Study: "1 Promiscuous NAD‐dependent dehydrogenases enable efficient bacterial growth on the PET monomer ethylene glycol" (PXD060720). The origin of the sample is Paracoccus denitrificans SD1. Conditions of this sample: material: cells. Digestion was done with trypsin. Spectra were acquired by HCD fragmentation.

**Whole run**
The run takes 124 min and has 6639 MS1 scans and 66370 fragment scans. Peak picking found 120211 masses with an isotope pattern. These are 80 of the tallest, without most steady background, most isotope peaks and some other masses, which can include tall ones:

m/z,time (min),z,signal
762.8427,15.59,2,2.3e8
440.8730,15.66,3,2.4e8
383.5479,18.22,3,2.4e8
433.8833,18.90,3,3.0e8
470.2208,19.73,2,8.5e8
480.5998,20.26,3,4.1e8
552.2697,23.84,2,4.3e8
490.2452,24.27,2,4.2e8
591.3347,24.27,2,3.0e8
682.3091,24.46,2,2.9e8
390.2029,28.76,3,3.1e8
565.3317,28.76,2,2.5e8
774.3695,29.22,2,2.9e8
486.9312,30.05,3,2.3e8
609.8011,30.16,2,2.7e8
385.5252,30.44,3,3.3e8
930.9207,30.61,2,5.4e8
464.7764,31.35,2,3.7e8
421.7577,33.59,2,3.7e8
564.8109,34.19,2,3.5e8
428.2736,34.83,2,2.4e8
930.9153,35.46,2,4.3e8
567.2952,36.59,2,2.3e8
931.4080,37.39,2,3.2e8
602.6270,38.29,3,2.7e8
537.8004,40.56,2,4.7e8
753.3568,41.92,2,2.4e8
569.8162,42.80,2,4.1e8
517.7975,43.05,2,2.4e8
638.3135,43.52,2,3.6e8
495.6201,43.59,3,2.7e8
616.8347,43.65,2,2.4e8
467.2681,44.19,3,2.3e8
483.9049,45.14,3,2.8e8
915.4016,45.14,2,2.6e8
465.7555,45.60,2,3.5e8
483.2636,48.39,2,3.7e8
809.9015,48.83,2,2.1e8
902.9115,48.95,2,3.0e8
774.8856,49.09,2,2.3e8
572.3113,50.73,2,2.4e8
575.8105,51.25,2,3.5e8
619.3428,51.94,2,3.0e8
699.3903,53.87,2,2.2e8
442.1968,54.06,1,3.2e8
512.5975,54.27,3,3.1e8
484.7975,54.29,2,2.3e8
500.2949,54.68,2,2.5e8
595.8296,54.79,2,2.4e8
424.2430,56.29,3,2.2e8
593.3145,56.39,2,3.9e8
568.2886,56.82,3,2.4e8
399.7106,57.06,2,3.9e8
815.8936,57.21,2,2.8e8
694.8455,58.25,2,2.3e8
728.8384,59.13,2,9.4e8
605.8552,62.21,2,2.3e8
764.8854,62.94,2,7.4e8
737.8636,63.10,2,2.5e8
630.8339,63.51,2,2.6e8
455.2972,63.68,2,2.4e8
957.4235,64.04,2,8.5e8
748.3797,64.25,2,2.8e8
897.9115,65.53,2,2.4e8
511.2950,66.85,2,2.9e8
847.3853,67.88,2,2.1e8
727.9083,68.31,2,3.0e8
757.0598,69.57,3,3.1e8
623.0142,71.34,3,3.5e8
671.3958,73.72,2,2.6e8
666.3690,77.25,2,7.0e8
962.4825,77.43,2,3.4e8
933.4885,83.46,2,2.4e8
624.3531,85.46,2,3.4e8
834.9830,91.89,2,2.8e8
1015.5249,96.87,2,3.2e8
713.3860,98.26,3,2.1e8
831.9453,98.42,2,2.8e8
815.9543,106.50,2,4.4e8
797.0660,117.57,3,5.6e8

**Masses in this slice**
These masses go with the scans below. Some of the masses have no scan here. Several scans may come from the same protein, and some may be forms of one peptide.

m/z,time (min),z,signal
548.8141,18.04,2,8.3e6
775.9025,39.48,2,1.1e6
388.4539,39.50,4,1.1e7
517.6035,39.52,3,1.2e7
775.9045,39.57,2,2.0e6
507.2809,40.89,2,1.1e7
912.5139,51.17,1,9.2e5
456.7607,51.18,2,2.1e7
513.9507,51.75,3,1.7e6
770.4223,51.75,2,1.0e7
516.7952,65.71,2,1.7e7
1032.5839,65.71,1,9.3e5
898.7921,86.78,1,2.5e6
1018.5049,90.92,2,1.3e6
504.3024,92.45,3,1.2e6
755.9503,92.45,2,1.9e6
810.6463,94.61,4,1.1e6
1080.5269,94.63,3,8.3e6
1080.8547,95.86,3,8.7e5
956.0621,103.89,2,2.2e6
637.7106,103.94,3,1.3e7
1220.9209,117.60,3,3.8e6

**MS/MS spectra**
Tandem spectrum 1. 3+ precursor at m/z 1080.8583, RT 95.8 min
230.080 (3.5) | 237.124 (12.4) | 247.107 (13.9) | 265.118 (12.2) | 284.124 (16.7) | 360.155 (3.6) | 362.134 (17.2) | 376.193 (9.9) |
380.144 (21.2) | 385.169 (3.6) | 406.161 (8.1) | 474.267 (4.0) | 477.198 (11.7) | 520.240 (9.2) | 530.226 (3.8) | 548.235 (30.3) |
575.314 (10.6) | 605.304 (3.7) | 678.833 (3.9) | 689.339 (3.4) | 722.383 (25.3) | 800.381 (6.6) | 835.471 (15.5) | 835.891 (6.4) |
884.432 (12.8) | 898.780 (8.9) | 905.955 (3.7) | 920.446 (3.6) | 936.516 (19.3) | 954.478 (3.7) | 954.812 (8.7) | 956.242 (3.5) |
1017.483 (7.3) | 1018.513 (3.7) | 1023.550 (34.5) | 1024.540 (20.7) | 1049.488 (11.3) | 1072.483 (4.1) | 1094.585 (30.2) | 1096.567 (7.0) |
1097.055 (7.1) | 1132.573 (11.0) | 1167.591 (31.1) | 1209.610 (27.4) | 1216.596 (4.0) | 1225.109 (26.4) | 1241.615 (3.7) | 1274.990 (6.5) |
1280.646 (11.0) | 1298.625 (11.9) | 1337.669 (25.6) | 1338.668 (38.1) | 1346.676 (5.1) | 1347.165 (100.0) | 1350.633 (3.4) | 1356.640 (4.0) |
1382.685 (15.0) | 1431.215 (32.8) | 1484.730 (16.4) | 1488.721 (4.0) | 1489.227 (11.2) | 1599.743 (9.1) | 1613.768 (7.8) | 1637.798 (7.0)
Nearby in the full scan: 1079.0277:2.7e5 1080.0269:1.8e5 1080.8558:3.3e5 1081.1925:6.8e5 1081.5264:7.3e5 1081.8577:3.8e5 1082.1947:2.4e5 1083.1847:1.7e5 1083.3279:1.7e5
Matches:
1. YTDPAPFN(deam)AARPEPVEFGADASTLFTGIER | high
Identified fragments: 1347.165 (y25(2+)), 1338.668 (y13 M+1), 1023.550 (y9), 1431.215 (y27(2+)), 1167.591 (y22(2+)), 548.235 (b5), 1094.585 (y10), 1209.610 (y11), 1225.109 (y23(2+)), 1337.669 (y13), 722.383 (y6), 380.144 (b3), 936.516 (y8), 362.134 (b3-H2O), 284.124 (internal-DPA), 1484.730 (y14), 835.471 (y7), 1382.685 (y26(2+)), 247.107 (b2-H2O), 237.124 (a2), 265.118 (b2), 1298.625 (y24(2+)), 477.198 (b4), 1489.227 (y28(2+) M+1), 1280.646 (y12), 575.314 (y5), 520.240 (a5), 954.812 (y27(3+) M+1), 1613.768 (y15), 1216.596 (y23-NH3(2+)), 474.267 (y4), 1488.721 (y28(2+)), 530.226 (b5-H2O), 954.478 (y27(3+)), 605.304 (y11(2+)), 1018.513 (y19(2+)), 385.169 (internal-TDPA), 360.155 (internal-PFN(deam))

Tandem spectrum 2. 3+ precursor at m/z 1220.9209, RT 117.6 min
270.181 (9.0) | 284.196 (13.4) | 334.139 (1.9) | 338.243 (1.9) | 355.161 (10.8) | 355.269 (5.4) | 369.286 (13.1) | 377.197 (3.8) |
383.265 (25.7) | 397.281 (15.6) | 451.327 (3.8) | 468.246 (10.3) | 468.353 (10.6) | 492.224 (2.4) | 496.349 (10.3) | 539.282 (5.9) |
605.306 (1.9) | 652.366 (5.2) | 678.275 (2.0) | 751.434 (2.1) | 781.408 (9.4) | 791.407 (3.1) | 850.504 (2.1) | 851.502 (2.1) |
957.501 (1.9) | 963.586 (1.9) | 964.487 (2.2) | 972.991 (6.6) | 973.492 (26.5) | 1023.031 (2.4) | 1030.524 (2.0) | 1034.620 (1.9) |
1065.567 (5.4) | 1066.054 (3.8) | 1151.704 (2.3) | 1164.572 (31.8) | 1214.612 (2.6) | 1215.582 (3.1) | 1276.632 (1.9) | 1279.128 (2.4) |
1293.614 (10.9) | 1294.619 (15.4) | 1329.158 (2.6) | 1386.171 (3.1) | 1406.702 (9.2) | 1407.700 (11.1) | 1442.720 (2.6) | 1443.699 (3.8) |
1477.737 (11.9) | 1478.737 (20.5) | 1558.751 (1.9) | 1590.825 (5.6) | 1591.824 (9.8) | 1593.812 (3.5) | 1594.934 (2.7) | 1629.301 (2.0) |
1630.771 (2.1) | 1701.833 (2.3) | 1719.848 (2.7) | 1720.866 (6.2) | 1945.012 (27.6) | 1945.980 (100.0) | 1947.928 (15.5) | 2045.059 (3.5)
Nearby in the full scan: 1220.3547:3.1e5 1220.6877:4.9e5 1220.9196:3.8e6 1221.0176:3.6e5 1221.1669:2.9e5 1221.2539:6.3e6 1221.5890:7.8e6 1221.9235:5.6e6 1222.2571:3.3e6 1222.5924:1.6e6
Matches:
1. FDAAASDVLDVEGVEIESLAAAEAAADHWAAGLYGR | low
Identified fragments: 377.197 (y3-H2O), 1386.171 (y27(2+)), 1442.720 (y28(2+)), 1214.612 (y24(2+)), 1279.128 (y25(2+)), 1030.524 (y9), 678.275 (b7), 334.139 (b3), 1558.751 (y15)

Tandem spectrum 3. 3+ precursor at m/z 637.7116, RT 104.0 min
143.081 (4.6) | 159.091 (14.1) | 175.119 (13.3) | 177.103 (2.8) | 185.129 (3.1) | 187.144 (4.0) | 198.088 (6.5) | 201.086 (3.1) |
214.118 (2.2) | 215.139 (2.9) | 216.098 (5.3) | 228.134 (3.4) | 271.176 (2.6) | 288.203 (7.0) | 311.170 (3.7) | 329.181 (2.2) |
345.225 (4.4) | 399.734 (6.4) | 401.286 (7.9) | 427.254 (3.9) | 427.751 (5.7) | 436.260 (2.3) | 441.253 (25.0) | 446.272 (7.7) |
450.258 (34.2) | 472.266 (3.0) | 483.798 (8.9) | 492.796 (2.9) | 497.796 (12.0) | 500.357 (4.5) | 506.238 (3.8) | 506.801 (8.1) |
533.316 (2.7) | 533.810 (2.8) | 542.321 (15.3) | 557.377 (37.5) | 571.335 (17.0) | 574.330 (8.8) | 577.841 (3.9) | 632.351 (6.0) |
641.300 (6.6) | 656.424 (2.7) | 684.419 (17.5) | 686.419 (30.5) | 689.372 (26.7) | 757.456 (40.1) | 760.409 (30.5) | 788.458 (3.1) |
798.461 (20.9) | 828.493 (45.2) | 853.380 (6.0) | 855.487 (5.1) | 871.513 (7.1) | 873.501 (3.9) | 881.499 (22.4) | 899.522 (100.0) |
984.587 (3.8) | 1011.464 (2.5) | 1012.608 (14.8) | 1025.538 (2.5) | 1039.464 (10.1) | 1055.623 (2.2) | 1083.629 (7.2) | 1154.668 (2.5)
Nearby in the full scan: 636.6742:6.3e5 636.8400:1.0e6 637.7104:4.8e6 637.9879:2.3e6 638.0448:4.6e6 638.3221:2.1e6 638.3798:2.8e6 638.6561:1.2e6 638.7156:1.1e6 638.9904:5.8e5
Matches:
1. RPFAVLNTLAAAEGVLIR | very high
Identified fragments: 828.493 (y8), 757.456 (y7), 557.377 (y5), 450.258 (b8(2+)), 686.419 (y6), 441.253 (b8-H2O(2+)), 881.499 (b8-H2O), 798.461 (b7), 684.419 (b6), 571.335 (b5), 542.321 (b10(2+)), 175.119 (y1), 497.796 (b9-H2O(2+)), 506.801 (b9(2+)), 401.286 (y3), 1083.629 (b10), 288.203 (y2), 399.734 (b7(2+)), 143.081 (internal-AA), 500.357 (y4), 187.144 (internal-TL-CO), 577.841 (b11(2+)), 311.170 (internal-LNT-H2O), 228.134 (internal-LN), 185.129 (internal-LA), 201.086 (internal-AE), 472.266 (b4), 215.139 (internal-TL), 533.810 (b10-NH3(2+)), 533.316 (b10-H2O(2+)), 656.424 (a6), 271.176 (y2-NH3), 1154.668 (b11), 329.181 (internal-LNT), 214.118 (internal-AAA)
Another precursor seems to contribute: TGGVFIHIAEVTLGTIQR, charge 3, m/z 638.02; its peaks: 216.098 (b3), 574.330 (y5), 788.458 (y7), 1025.538 (b10)

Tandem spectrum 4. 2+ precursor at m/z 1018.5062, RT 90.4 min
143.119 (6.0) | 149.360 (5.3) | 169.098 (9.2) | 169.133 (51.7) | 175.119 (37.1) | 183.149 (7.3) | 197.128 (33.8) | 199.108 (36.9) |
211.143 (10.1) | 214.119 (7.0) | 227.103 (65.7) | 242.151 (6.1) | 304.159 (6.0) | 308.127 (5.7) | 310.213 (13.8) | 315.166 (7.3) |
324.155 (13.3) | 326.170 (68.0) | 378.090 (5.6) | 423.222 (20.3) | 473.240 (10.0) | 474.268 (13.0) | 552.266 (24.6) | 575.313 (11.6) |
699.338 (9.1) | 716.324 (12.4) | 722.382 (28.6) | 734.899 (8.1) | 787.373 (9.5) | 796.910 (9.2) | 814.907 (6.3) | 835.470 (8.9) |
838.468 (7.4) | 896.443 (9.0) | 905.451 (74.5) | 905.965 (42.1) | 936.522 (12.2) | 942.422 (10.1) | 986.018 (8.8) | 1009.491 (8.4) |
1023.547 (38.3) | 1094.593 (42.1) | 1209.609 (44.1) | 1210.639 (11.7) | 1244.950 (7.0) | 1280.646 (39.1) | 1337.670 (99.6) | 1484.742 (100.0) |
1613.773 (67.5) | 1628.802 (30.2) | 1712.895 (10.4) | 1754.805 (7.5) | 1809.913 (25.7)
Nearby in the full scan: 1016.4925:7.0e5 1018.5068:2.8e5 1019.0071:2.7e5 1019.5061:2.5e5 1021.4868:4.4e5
Compared with scan 1, this peptide measures about 1204.56 Da lighter. The peaks in common include scan 1's y8, y9, y10, y11, y12, y13, y14 and y15.
Matches:
1. PEPVEFGADASTLFTGIER | very high
Identified fragments: 1484.742 (y14), 1337.670 (y13), 905.451 (y17(2+)), 326.170 (internal-EPV), 1613.773 (y15), 227.103 (b2), 169.133 (internal-PV-CO), 1209.609 (y11), 1094.593 (y10), 1280.646 (y12), 1023.547 (y9), 175.119 (y1), 199.108 (a2), 197.128 (internal-PV), 722.382 (y6), 1809.913 (y17), 552.266 (b5), 423.222 (b4), 324.155 (b3), 474.268 (y4), 936.522 (y8), 575.313 (y5), 942.422 (b9), 473.240 (internal-PVEF), 699.338 (b6), 896.443 (y17-H2O(2+)), 835.470 (y7), 1009.491 (precursor-H2O(2+)), 304.159 (y2)

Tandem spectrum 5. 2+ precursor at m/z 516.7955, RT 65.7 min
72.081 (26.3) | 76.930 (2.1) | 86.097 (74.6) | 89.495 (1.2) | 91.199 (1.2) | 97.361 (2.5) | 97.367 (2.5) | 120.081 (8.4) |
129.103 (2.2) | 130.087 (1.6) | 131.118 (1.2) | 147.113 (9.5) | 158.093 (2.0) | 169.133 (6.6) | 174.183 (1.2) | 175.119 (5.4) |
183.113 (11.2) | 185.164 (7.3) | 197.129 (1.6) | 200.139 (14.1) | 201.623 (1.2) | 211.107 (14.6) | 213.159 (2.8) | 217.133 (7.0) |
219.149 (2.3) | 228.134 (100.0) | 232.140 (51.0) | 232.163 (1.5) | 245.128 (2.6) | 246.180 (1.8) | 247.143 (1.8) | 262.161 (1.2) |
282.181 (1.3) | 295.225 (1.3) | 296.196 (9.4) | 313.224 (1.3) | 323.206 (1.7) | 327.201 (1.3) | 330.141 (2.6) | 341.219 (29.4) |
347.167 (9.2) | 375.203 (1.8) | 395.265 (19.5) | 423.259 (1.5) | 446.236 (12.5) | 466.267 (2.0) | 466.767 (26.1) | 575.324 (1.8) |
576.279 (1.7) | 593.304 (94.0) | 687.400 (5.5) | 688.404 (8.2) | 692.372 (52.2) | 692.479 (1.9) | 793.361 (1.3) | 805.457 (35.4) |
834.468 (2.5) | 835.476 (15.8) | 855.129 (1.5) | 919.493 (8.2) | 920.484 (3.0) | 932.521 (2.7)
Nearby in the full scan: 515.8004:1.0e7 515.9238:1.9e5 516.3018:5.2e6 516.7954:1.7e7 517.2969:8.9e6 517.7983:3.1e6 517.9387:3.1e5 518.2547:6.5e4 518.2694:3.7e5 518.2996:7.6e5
Matches:
1. LNLVFVDGR | very high
Identified fragments: 228.134 (b2), 593.304 (y5), 86.097 (imm. L/I), 692.372 (y6), 232.140 (y2), 805.457 (y7), 341.219 (b3), 72.081 (imm. V), 211.107 (b2-NH3), 200.139 (a2), 446.236 (y4), 347.167 (y3), 120.081 (imm. F), 919.493 (y8), 185.164 (internal-LV-CO), 175.119 (y1), 213.159 (internal-LV), 330.141 (y3-NH3), 219.149 (internal-VF-CO), 158.093 (y1-NH3), 247.143 (internal-VF), 323.206 (b3-H2O), 576.279 (y5-NH3), 423.259 (b4-NH3), 327.201 (internal-NLV), 313.224 (a3)

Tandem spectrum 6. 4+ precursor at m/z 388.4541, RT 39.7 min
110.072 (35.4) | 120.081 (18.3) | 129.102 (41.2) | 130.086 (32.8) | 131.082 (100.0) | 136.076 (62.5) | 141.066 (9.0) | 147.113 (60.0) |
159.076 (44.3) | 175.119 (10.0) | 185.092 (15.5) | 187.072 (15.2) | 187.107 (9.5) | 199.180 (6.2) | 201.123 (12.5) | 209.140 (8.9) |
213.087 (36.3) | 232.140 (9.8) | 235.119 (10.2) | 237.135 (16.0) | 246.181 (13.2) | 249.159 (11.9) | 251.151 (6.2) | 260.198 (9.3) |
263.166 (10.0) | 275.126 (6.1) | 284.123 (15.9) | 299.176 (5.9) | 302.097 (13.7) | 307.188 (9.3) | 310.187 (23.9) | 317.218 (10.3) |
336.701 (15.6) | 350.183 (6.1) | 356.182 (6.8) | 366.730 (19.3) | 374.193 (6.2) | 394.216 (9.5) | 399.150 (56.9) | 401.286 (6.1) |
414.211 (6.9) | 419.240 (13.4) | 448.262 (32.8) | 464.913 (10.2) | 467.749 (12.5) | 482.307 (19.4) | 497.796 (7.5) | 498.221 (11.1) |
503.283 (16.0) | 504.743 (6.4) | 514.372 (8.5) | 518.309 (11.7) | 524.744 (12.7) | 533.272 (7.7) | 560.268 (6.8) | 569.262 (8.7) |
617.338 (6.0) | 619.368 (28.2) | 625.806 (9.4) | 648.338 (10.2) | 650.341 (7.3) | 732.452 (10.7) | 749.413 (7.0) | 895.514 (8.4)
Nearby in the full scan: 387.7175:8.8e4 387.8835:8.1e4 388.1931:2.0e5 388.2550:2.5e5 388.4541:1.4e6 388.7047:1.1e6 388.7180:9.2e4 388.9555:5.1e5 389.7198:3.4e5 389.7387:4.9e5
Matches:
1. SAPDADVYLHHVVK | very high
Identified fragments: 131.082 (a2), 136.076 (imm. Y), 147.113 (y1), 399.150 (internal-PDAD), 159.076 (b2), 129.102 (y1-H2O), 213.087 (internal-PD), 110.072 (imm. H), 448.262 (y7(2+)), 130.086 (y1-NH3), 619.368 (y5), 310.187 (y5(2+)), 482.307 (y4), 366.730 (y6(2+)), 237.135 (internal-HV), 284.123 (internal-APD), 185.092 (internal-PD-CO), 187.072 (internal-DA), 302.097 (internal-DAD), 246.181 (y2), 498.221 (internal-PDADV), 732.452 (y6), 648.338 (y11(2+)), 464.913 (y12(3+)), 394.216 (y10(3+)), 141.066 (b2-H2O), 209.140 (internal-HV-CO), 895.514 (y7), 497.796 (y8(2+)), 414.211 (internal-YLH), 251.151 (internal-LH), 374.193 (internal-HHV), 275.126 (internal-HH), 299.176 (y7(3+))

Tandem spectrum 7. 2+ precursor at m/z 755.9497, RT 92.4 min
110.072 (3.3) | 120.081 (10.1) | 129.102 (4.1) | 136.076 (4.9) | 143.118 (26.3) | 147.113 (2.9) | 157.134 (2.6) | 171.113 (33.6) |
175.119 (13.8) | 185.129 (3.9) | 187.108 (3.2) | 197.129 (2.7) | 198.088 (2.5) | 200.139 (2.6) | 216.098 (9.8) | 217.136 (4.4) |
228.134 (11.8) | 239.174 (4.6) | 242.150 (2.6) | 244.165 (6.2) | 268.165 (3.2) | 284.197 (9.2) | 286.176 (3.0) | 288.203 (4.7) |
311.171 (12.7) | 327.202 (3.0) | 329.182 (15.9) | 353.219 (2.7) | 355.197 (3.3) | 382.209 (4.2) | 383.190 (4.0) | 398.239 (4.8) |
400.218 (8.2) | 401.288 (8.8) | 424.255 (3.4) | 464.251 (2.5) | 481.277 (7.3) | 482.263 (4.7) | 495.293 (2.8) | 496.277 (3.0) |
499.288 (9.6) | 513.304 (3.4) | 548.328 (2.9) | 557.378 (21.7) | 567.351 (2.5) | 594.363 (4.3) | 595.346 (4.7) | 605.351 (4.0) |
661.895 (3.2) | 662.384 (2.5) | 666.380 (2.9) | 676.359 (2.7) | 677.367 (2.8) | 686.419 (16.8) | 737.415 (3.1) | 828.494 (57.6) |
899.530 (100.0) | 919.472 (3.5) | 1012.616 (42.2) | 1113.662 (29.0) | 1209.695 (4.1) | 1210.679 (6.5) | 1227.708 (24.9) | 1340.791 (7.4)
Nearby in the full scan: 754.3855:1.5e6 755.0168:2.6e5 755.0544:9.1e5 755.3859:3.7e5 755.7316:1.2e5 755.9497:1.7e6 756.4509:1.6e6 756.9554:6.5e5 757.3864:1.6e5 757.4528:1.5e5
Compared with scan 3, this peptide measures about 400.23 Da lighter. The peaks in common include scan 3's y1, y2, y3, y5, y6 and y8. Shifted by that mass: that scan's b5 to 171.113 (b2 here), b6 to 284.197 (b3 here), b7 to 398.239 (b4 here).
Matches:
1. AVLNTLAAAEGVLIR | very high
Identified fragments: 899.530 (y9), 828.494 (y8), 1012.616 (y10), 171.113 (b2), 1113.662 (y11), 143.118 (a2), 1227.708 (y12), 557.378 (y5), 686.419 (y6), 329.182 (internal-LNT), 175.119 (y1), 311.171 (internal-LNT-H2O), 228.134 (internal-LN), 216.098 (internal-NT), 499.288 (b5), 284.197 (b3), 401.288 (y3), 400.218 (internal-NTLA), 1340.791 (y13), 481.277 (b5-H2O), 1210.679 (y12-NH3), 398.239 (b4), 595.346 (b6-NH3), 288.203 (y2), 482.263 (b5-NH3), 594.363 (b6-H2O), 1209.695 (y12-H2O), 605.351 (y12-H2O(2+)), 185.129 (internal-LA), 661.895 (y13-H2O(2+)), 268.165 (internal-TLA-H2O), 737.415 (b8-NH3), 286.176 (internal-TLA), 327.202 (internal-VLN), 666.380 (b7-NH3), 548.328 (y11-H2O(2+)), 157.134 (internal-LA-CO), 200.139 (internal-LN-CO), 198.088 (internal-NT-H2O), 662.384 (y13-NH3(2+))

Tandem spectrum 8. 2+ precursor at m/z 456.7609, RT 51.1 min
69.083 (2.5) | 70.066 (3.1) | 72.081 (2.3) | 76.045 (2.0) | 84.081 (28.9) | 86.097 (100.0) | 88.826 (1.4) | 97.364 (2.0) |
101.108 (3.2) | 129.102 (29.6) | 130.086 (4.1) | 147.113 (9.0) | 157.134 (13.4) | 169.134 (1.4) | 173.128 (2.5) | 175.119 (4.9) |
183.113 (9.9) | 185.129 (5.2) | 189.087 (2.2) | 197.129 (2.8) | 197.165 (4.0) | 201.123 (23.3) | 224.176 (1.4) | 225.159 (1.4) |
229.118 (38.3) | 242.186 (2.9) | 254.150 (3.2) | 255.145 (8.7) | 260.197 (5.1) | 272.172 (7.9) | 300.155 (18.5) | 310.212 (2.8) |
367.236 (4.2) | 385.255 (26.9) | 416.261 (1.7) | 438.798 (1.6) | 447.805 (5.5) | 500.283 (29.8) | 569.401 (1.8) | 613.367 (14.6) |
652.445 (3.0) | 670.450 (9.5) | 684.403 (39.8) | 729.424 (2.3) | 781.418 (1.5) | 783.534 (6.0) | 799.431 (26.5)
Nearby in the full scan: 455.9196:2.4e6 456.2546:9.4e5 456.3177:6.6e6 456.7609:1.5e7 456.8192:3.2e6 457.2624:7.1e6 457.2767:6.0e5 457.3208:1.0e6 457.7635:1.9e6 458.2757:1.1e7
Matches:
1. LDALDLPR | very high
Identified fragments: 86.097 (imm. L/I), 684.403 (y6), 229.118 (b2), 500.283 (y4), 385.255 (y3), 799.431 (y7), 201.123 (a2), 300.155 (b3), 613.367 (y5), 157.134 (internal-AL-CO), 255.145 (y2-NH3), 272.172 (y2), 185.129 (internal-AL), 175.119 (y1), 70.066 (imm. P), 781.418 (y7-H2O)

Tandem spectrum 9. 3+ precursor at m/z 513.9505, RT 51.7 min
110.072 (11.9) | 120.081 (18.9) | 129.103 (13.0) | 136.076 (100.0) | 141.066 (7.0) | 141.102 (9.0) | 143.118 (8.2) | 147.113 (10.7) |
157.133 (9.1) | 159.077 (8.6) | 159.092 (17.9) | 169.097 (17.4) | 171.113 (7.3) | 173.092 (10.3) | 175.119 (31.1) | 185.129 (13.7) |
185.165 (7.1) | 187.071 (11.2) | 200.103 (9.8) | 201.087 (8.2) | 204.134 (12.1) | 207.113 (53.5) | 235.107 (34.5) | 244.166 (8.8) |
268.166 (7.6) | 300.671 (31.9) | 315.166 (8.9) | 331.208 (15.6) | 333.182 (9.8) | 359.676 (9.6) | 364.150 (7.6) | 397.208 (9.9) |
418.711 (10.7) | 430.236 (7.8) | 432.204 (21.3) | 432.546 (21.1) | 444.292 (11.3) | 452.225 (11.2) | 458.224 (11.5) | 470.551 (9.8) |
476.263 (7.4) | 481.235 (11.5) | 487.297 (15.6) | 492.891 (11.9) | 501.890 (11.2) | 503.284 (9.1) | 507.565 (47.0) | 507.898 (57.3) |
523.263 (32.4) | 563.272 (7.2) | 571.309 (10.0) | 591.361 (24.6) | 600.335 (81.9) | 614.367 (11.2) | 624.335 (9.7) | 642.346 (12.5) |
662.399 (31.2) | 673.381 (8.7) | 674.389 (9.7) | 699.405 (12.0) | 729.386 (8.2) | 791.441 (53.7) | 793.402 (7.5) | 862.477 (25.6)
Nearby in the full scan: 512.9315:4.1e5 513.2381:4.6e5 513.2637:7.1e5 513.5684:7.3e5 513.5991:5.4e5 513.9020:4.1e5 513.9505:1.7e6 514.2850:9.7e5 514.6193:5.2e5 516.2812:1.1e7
Matches:
1. ADTAVLAAQVPAVEGK | very high
Identified fragments: 600.335 (y6), 300.671 (y6(2+)), 129.103 (y1-H2O), 642.346 (b7), 204.134 (y2), 699.405 (y7), 458.224 (b5), 187.071 (b2), 147.113 (y1), 571.309 (b6), 397.208 (internal-PAVE), 624.335 (b7-H2O), 503.284 (y5), 315.166 (y3-H2O), 159.077 (a2), 268.166 (internal-VPA), 476.263 (y10-H2O(2+))

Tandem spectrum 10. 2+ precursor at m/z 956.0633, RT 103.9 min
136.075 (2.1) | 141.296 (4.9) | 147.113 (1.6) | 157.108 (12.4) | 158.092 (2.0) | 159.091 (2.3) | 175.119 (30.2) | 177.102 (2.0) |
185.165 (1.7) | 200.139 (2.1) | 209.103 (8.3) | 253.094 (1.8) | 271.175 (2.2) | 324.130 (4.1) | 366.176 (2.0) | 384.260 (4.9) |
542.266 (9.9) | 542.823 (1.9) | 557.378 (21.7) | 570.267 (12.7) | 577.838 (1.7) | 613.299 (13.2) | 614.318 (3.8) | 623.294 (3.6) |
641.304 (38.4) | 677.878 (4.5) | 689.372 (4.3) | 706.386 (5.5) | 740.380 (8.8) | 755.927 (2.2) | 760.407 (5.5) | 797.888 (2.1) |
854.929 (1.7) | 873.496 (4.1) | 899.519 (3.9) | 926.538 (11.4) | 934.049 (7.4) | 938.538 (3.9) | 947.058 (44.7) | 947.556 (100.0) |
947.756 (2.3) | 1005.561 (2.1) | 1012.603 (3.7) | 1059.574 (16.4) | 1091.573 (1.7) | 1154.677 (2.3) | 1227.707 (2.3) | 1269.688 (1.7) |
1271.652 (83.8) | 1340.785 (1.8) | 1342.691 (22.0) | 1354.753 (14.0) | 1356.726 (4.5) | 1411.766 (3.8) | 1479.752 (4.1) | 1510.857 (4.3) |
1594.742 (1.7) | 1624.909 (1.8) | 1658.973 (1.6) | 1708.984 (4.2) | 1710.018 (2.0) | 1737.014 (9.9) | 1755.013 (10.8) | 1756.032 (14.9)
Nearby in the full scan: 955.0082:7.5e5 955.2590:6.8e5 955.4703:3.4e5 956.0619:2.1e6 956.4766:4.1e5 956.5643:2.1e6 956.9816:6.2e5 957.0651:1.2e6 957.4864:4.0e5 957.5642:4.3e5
Same neutral mass as scan 3, in a different charge state and at about the same time. The peaks in common include scan 3's b11, b11(2+), y1 and y5.
Matches:
1. RPFAVLNTLAAAEGVLIR | very high
Identified fragments: 947.556 (precursor-NH3(2+)), 947.058 (precursor-H2O(2+)), 175.119 (y1), 557.378 (y5), 1354.753 (b13), 157.108 (y1-H2O), 1755.013 (y17), 1737.014 (b17), 706.386 (b14(2+)), 384.260 (y3-NH3), 677.878 (b13(2+)), 1510.857 (b15), 899.519 (b8), 1411.766 (b14), 1012.603 (b9), 1227.707 (y12), 1154.677 (b11), 755.927 (b15(2+)), 271.175 (y2-NH3), 158.092 (y1-NH3), 1340.785 (y13), 577.838 (b11(2+))

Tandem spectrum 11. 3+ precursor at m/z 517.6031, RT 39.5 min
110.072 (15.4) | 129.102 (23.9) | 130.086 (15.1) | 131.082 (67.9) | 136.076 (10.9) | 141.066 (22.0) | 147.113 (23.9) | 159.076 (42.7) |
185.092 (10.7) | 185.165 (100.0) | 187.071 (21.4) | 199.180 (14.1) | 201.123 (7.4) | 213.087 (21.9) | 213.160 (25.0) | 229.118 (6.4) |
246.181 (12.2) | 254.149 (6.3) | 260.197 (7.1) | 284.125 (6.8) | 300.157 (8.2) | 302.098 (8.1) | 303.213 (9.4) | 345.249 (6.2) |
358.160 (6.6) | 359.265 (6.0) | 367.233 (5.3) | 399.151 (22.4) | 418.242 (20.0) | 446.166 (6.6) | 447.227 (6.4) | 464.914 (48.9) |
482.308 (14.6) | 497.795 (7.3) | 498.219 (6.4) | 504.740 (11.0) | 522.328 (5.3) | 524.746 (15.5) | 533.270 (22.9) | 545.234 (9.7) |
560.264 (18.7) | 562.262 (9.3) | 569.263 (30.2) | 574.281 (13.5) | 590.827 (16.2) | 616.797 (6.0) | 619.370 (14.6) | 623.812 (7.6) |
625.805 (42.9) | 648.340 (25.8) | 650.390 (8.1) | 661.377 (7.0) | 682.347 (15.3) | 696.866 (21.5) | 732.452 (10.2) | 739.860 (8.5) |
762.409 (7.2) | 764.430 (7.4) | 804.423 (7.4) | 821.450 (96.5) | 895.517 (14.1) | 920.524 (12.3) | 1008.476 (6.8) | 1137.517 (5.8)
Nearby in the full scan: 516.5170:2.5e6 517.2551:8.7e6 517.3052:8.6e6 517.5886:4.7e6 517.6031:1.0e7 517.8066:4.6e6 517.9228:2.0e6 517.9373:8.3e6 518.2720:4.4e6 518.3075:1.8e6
The same neutral mass as scan 6, in a different charge state and at about the same time. Recurring here: that scan's y2, y4, y5, y6, y7, y8(2+), y11(2+) and y12(3+).
Matches:
1. SAPDADVYLHHVVK | very high
Identified fragments: 131.082 (a2), 464.914 (y12(3+)), 159.076 (b2), 648.340 (y11(2+)), 147.113 (y1), 129.102 (y1-H2O), 399.151 (internal-PDAD), 141.066 (b2-H2O), 696.866 (y12(2+)), 590.827 (y10(2+)), 110.072 (imm. H), 130.086 (y1-NH3), 482.308 (y4), 619.370 (y5), 895.517 (y7), 246.181 (y2), 136.076 (imm. Y), 732.452 (y6), 302.098 (internal-DAD), 497.795 (y8(2+)), 284.125 (internal-APD), 498.219 (internal-PDADV), 345.249 (y3)
Another precursor seems to contribute: LVGNGAYVLK, charge 2, m/z 517.31; its peaks: 213.160 (b2), 260.197 (y2), 359.265 (y3), 522.328 (y4), 650.390 (y6), 764.430 (y7), 821.450 (y8), 920.524 (y9)

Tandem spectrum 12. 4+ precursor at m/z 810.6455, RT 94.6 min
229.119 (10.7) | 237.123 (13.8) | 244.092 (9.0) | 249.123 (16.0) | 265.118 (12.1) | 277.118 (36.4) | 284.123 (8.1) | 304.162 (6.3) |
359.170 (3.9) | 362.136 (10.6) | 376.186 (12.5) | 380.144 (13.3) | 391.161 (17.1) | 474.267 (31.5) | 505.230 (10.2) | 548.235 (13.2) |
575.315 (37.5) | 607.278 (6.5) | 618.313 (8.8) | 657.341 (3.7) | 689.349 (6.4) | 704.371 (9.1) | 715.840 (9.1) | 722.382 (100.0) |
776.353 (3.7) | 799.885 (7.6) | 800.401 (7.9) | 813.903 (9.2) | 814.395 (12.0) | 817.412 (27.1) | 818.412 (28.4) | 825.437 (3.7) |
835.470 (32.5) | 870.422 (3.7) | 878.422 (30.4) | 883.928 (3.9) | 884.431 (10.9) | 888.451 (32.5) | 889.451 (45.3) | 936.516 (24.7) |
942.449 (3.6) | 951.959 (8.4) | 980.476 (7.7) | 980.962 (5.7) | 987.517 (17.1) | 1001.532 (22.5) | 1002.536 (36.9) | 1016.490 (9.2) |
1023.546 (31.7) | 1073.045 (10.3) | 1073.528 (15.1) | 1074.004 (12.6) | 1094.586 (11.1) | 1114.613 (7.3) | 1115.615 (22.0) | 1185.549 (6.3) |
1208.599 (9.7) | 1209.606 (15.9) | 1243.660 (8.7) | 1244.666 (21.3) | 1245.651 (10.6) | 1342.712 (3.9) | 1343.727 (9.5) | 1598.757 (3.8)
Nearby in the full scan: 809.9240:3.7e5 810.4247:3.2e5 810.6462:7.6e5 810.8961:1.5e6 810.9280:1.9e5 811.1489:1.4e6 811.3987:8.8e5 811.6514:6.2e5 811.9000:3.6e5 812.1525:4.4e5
Relative to scan 1, this peptide measures about 1.00 Da lighter. Recurring here: scan 1's y4, y5, y6, y7, y8, y9, y10 and y11.
Matches:
1. YTDPAPFNAARPEPVEFGADASTLFTGIER | very high
Identified fragments: 722.382 (y6), 575.315 (y5), 835.470 (y7), 1023.546 (y9), 474.267 (y4), 878.422 (b16(2+)), 936.516 (y8), 391.161 (internal-FGAD), 249.123 (internal-FT), 1209.606 (y11), 237.123 (a2), 380.144 (b3), 548.235 (b5), 265.118 (b2), 1094.586 (y10), 229.119 (internal-VE), 362.136 (b3-H2O), 813.903 (b15(2+)), 704.371 (y6-H2O), 715.840 (b13(2+)), 244.092 (internal-GAD), 951.959 (b17(2+)), 284.123 (internal-DPA), 980.476 (b18(2+)), 304.162 (y2), 359.170 (internal-PFN)
Another precursor seems to contribute: FEVELIAPIAMEEK, charge 2, m/z 809.93; its peaks: 277.118 (b2), 376.186 (b3), 505.230 (b4), 607.278 (y5), 618.313 (b5), 817.412 (y7), 888.451 (y8), 1001.532 (y9), 1114.613 (y10), 1243.660 (y11)

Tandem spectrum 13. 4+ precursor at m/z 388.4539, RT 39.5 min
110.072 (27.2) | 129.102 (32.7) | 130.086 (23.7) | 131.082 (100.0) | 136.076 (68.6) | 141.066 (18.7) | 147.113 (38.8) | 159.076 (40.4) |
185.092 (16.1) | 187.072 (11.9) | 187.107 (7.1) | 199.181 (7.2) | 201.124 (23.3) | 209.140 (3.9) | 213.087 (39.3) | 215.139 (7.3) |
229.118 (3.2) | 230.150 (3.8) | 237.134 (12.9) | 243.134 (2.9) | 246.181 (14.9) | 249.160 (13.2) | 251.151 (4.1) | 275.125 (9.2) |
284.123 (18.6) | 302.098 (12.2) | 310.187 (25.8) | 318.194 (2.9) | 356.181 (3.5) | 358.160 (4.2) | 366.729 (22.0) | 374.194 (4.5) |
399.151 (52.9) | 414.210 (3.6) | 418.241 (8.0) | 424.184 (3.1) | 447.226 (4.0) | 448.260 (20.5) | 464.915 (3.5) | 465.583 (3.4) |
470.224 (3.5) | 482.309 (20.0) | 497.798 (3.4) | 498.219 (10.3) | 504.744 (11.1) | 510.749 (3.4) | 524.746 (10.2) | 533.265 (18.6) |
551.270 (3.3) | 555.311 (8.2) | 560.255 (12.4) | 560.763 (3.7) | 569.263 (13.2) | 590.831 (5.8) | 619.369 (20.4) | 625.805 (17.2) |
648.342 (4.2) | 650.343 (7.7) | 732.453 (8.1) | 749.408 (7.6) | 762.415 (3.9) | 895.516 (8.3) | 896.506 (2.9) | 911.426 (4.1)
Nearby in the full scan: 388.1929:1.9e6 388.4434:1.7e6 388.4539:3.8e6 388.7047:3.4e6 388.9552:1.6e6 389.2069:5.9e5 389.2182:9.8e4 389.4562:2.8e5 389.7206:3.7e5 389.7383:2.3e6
Same precursor as scan 6 and at about the same time. The peaks in common include that scan's y5(2+), y6, y6(2+), y7, y7(2+), y8(2+), y11(2+) and y12(3+).
Matches:
1. SAPDADVYLHHVVK | very high
Identified fragments: 131.082 (a2), 136.076 (imm. Y), 399.151 (internal-PDAD), 159.076 (b2), 213.087 (internal-PD), 147.113 (y1), 129.102 (y1-H2O), 110.072 (imm. H), 310.187 (y5(2+)), 130.086 (y1-NH3), 366.729 (y6(2+)), 448.260 (y7(2+)), 619.369 (y5), 482.309 (y4), 141.066 (b2-H2O), 284.123 (internal-APD), 185.092 (internal-PD-CO), 246.181 (y2), 237.134 (internal-HV), 302.098 (internal-DAD), 187.072 (internal-DA), 498.219 (internal-PDADV), 275.125 (internal-HH), 895.516 (y7), 555.311 (y9(2+)), 732.453 (y6), 590.831 (y10(2+)), 374.194 (internal-HHV), 648.342 (y11(2+)), 251.151 (internal-LH), 209.140 (internal-HV-CO), 464.915 (y12(3+)), 497.798 (y8(2+)), 551.270 (internal-YLHH), 424.184 (b5-H2O)

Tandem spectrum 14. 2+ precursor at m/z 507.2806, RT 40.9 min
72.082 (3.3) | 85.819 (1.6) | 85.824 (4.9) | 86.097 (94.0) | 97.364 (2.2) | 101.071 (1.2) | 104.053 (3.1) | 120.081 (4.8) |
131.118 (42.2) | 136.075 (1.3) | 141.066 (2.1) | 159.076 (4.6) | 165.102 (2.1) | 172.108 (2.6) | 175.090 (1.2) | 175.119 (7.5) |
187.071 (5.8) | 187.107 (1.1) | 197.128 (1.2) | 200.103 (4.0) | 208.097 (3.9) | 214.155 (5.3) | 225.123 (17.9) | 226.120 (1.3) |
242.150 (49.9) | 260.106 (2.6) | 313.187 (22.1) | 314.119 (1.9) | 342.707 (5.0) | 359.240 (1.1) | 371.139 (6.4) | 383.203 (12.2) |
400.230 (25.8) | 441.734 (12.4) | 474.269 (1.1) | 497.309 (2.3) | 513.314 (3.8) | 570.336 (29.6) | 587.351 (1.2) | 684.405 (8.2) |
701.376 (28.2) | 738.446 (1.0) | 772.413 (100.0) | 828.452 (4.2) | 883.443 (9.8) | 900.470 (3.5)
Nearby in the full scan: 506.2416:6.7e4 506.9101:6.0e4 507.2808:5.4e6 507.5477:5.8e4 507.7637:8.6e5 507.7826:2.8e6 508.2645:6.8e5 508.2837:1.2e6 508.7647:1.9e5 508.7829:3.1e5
Matches:
1. LQAMGLPGAR | very high
Identified fragments: 772.413 (y8), 86.097 (imm. L/I), 242.150 (b2), 570.336 (y6), 701.376 (y7), 400.230 (y4), 313.187 (b3), 225.123 (b2-NH3), 383.203 (y4-NH3), 883.443 (y9-NH3), 175.119 (y1), 214.155 (a2), 200.103 (internal-QA), 513.314 (y5), 900.470 (y9), 104.053 (imm. M), 172.108 (internal-QA-CO), 260.106 (internal-AMG), 226.120 (internal-PGA), 101.071 (imm. Q)
Another precursor seems to contribute: GEGSPLDAIR, charge 2, m/z 507.76; its peaks: 187.071 (b2), 359.240 (y3), 474.269 (y4), 587.351 (y5), 684.405 (y6), 828.452 (y8)

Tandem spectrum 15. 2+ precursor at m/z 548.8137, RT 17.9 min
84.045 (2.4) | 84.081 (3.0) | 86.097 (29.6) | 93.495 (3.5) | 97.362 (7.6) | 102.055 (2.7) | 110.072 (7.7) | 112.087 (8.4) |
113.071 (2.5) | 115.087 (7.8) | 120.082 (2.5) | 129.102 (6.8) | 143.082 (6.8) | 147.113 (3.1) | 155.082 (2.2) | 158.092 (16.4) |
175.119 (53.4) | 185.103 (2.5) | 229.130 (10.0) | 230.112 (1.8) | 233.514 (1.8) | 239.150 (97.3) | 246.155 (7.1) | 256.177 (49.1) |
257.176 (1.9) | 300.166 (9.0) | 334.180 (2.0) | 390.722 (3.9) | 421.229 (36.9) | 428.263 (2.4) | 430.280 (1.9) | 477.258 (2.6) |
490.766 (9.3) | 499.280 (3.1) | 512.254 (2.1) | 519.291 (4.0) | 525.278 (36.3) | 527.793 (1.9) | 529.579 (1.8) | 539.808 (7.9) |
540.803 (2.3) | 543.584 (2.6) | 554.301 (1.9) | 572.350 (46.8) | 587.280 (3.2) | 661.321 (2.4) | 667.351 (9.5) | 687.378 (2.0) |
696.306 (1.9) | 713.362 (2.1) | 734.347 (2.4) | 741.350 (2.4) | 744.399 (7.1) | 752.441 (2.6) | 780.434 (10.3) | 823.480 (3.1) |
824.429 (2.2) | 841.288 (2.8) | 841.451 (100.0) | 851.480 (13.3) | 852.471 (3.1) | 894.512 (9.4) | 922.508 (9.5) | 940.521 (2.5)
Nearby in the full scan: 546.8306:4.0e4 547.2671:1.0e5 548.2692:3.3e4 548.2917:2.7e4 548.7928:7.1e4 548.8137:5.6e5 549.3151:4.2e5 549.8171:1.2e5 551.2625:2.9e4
Matches:
1. VRPGDAALAAR | very high
Identified fragments: 841.451 (y9), 239.150 (b2-NH3), 175.119 (y1), 256.177 (b2), 572.350 (y6), 421.229 (y9(2+)), 525.278 (b5), 86.097 (imm. L/I), 158.092 (y1-NH3), 851.480 (b9), 780.434 (b8), 229.130 (y2-NH3), 667.351 (b7), 922.508 (b10), 894.512 (a10), 490.766 (y10-NH3(2+)), 300.166 (y3-NH3), 112.087 (imm. R-NH3), 539.808 (precursor-H2O(2+)), 115.087 (internal-AA-CO), 246.155 (y2), 744.399 (y8), 143.082 (internal-AA), 390.722 (b8(2+)), 823.480 (a9), 499.280 (y10(2+)), 752.441 (a8), 824.429 (y9-NH3), 155.082 (internal-PG), 687.378 (y7), 334.180 (b7(2+)), 430.280 (y4)

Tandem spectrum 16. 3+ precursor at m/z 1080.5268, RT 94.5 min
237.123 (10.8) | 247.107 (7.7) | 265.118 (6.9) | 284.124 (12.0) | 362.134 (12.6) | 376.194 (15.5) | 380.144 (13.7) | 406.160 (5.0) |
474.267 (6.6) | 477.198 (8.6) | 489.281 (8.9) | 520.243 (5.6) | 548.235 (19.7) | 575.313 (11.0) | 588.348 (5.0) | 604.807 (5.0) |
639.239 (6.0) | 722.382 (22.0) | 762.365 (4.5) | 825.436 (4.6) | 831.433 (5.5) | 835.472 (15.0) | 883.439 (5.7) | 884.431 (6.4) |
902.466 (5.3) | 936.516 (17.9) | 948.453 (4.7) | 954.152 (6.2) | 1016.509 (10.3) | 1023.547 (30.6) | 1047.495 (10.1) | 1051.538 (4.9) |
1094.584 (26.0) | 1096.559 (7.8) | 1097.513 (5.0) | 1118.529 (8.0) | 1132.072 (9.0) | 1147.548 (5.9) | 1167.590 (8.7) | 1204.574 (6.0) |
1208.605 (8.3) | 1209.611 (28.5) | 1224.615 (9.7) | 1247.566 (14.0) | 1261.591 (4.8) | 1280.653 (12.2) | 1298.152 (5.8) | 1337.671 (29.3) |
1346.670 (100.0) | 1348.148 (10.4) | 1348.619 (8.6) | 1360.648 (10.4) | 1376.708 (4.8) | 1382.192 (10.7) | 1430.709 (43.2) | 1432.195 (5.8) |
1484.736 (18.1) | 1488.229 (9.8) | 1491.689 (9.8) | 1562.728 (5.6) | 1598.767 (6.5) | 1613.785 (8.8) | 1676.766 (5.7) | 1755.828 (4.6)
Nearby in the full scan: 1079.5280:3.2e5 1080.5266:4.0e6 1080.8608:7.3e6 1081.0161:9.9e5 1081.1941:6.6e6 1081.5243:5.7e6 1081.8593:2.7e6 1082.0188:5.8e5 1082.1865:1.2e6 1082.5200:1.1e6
Same neutral mass as scan 12, at another charge and at about the same time. Recurring here: that scan's y4, y5, y6, y7, y8, y9, y10 and y11.
Matches:
1. YTDPAPFNAARPEPVEFGADASTLFTGIER | very high
Identified fragments: 1346.670 (y25(2+)), 1430.709 (y27(2+)), 1023.547 (y9), 1337.671 (y13), 1209.611 (y11), 1094.584 (y10), 722.382 (y6), 548.235 (b5), 1484.736 (y14), 936.516 (y8), 835.472 (y7), 380.144 (b3), 362.134 (b3-H2O), 1280.653 (y12), 284.124 (internal-DPA), 575.313 (y5), 237.123 (a2), 1382.192 (y26(2+)), 1488.229 (y28(2+)), 1224.615 (y23(2+)), 1132.072 (y21(2+)), 1613.785 (y15), 1167.590 (y22(2+)), 477.198 (b4), 1096.559 (y20(2+)), 247.107 (b2-H2O), 265.118 (b2), 474.267 (y4), 954.152 (y27(3+)), 1204.574 (b11), 1298.152 (y24(2+)), 520.243 (a5), 1755.828 (b16)
Another precursor seems to contribute: FDDNFPLVVWQTGSGTQSNMNANEVISNR, charge 3, m/z 1080.84; its peaks: 376.194 (y3), 489.281 (y4), 588.348 (y5), 639.239 (b5), 831.433 (y7), 902.466 (y8), 1016.509 (y9), 1147.548 (y10), 1261.591 (y11), 1348.619 (y12)

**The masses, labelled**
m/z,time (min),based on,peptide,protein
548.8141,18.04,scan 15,VRPGDAALAAR,SufBD protein (A1B939)
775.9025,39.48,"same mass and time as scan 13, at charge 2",SAPDADVYLHHVVK,SufBD protein (A1B939)
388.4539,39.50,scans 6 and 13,SAPDADVYLHHVVK,SufBD protein (A1B939)
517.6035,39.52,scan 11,SAPDADVYLHHVVK,SufBD protein (A1B939)
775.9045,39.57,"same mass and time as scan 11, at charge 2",SAPDADVYLHHVVK,SufBD protein (A1B939)
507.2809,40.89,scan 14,LQAMGLPGAR,SufBD protein (A1B939)
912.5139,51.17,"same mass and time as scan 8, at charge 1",LDALDLPR,SufBD protein (A1B939)
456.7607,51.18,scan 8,LDALDLPR,SufBD protein (A1B939)
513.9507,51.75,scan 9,ADTAVLAAQVPAVEGK,SufBD protein (A1B939)
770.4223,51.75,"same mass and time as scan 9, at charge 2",ADTAVLAAQVPAVEGK,SufBD protein (A1B939)
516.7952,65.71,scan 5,LNLVFVDGR,SufBD protein (A1B939)
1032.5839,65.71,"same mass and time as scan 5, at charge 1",LNLVFVDGR,SufBD protein (A1B939)
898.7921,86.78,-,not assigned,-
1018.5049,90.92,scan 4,PEPVEFGADASTLFTGIER,SufBD protein (A1B939)
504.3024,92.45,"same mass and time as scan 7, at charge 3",AVLNTLAAAEGVLIR,SufBD protein (A1B939)
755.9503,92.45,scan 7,AVLNTLAAAEGVLIR,SufBD protein (A1B939)
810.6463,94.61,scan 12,YTDPAPFNAARPEPVEFGADASTLFTGIER,SufBD protein (A1B939)
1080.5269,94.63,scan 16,YTDPAPFNAARPEPVEFGADASTLFTGIER,SufBD protein (A1B939)
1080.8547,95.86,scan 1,YTDPAPFN(deam)AARPEPVEFGADASTLFTGIER,SufBD protein (A1B939)
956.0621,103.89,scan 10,RPFAVLNTLAAAEGVLIR,SufBD protein (A1B939)
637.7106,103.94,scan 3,RPFAVLNTLAAAEGVLIR,SufBD protein (A1B939)
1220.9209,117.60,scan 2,FDAAASDVLDVEGVEIESLAAAEAAADHWAAGLYGR (uncertain),"SufBD protein (A1B939), if the peptide is right"

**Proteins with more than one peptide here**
- Scans 1, 3, 4, 5, 6, 7, 8, 9, 10, 11, 12, 13, 14, 15 and 16: 10 peptides of SufBD protein (Pden_3967, A1B939). These scans cover residues 2-36, 51-60, 66-104, 151-168 and 184-197 of its 448 residues. Scan 2 may belong here too.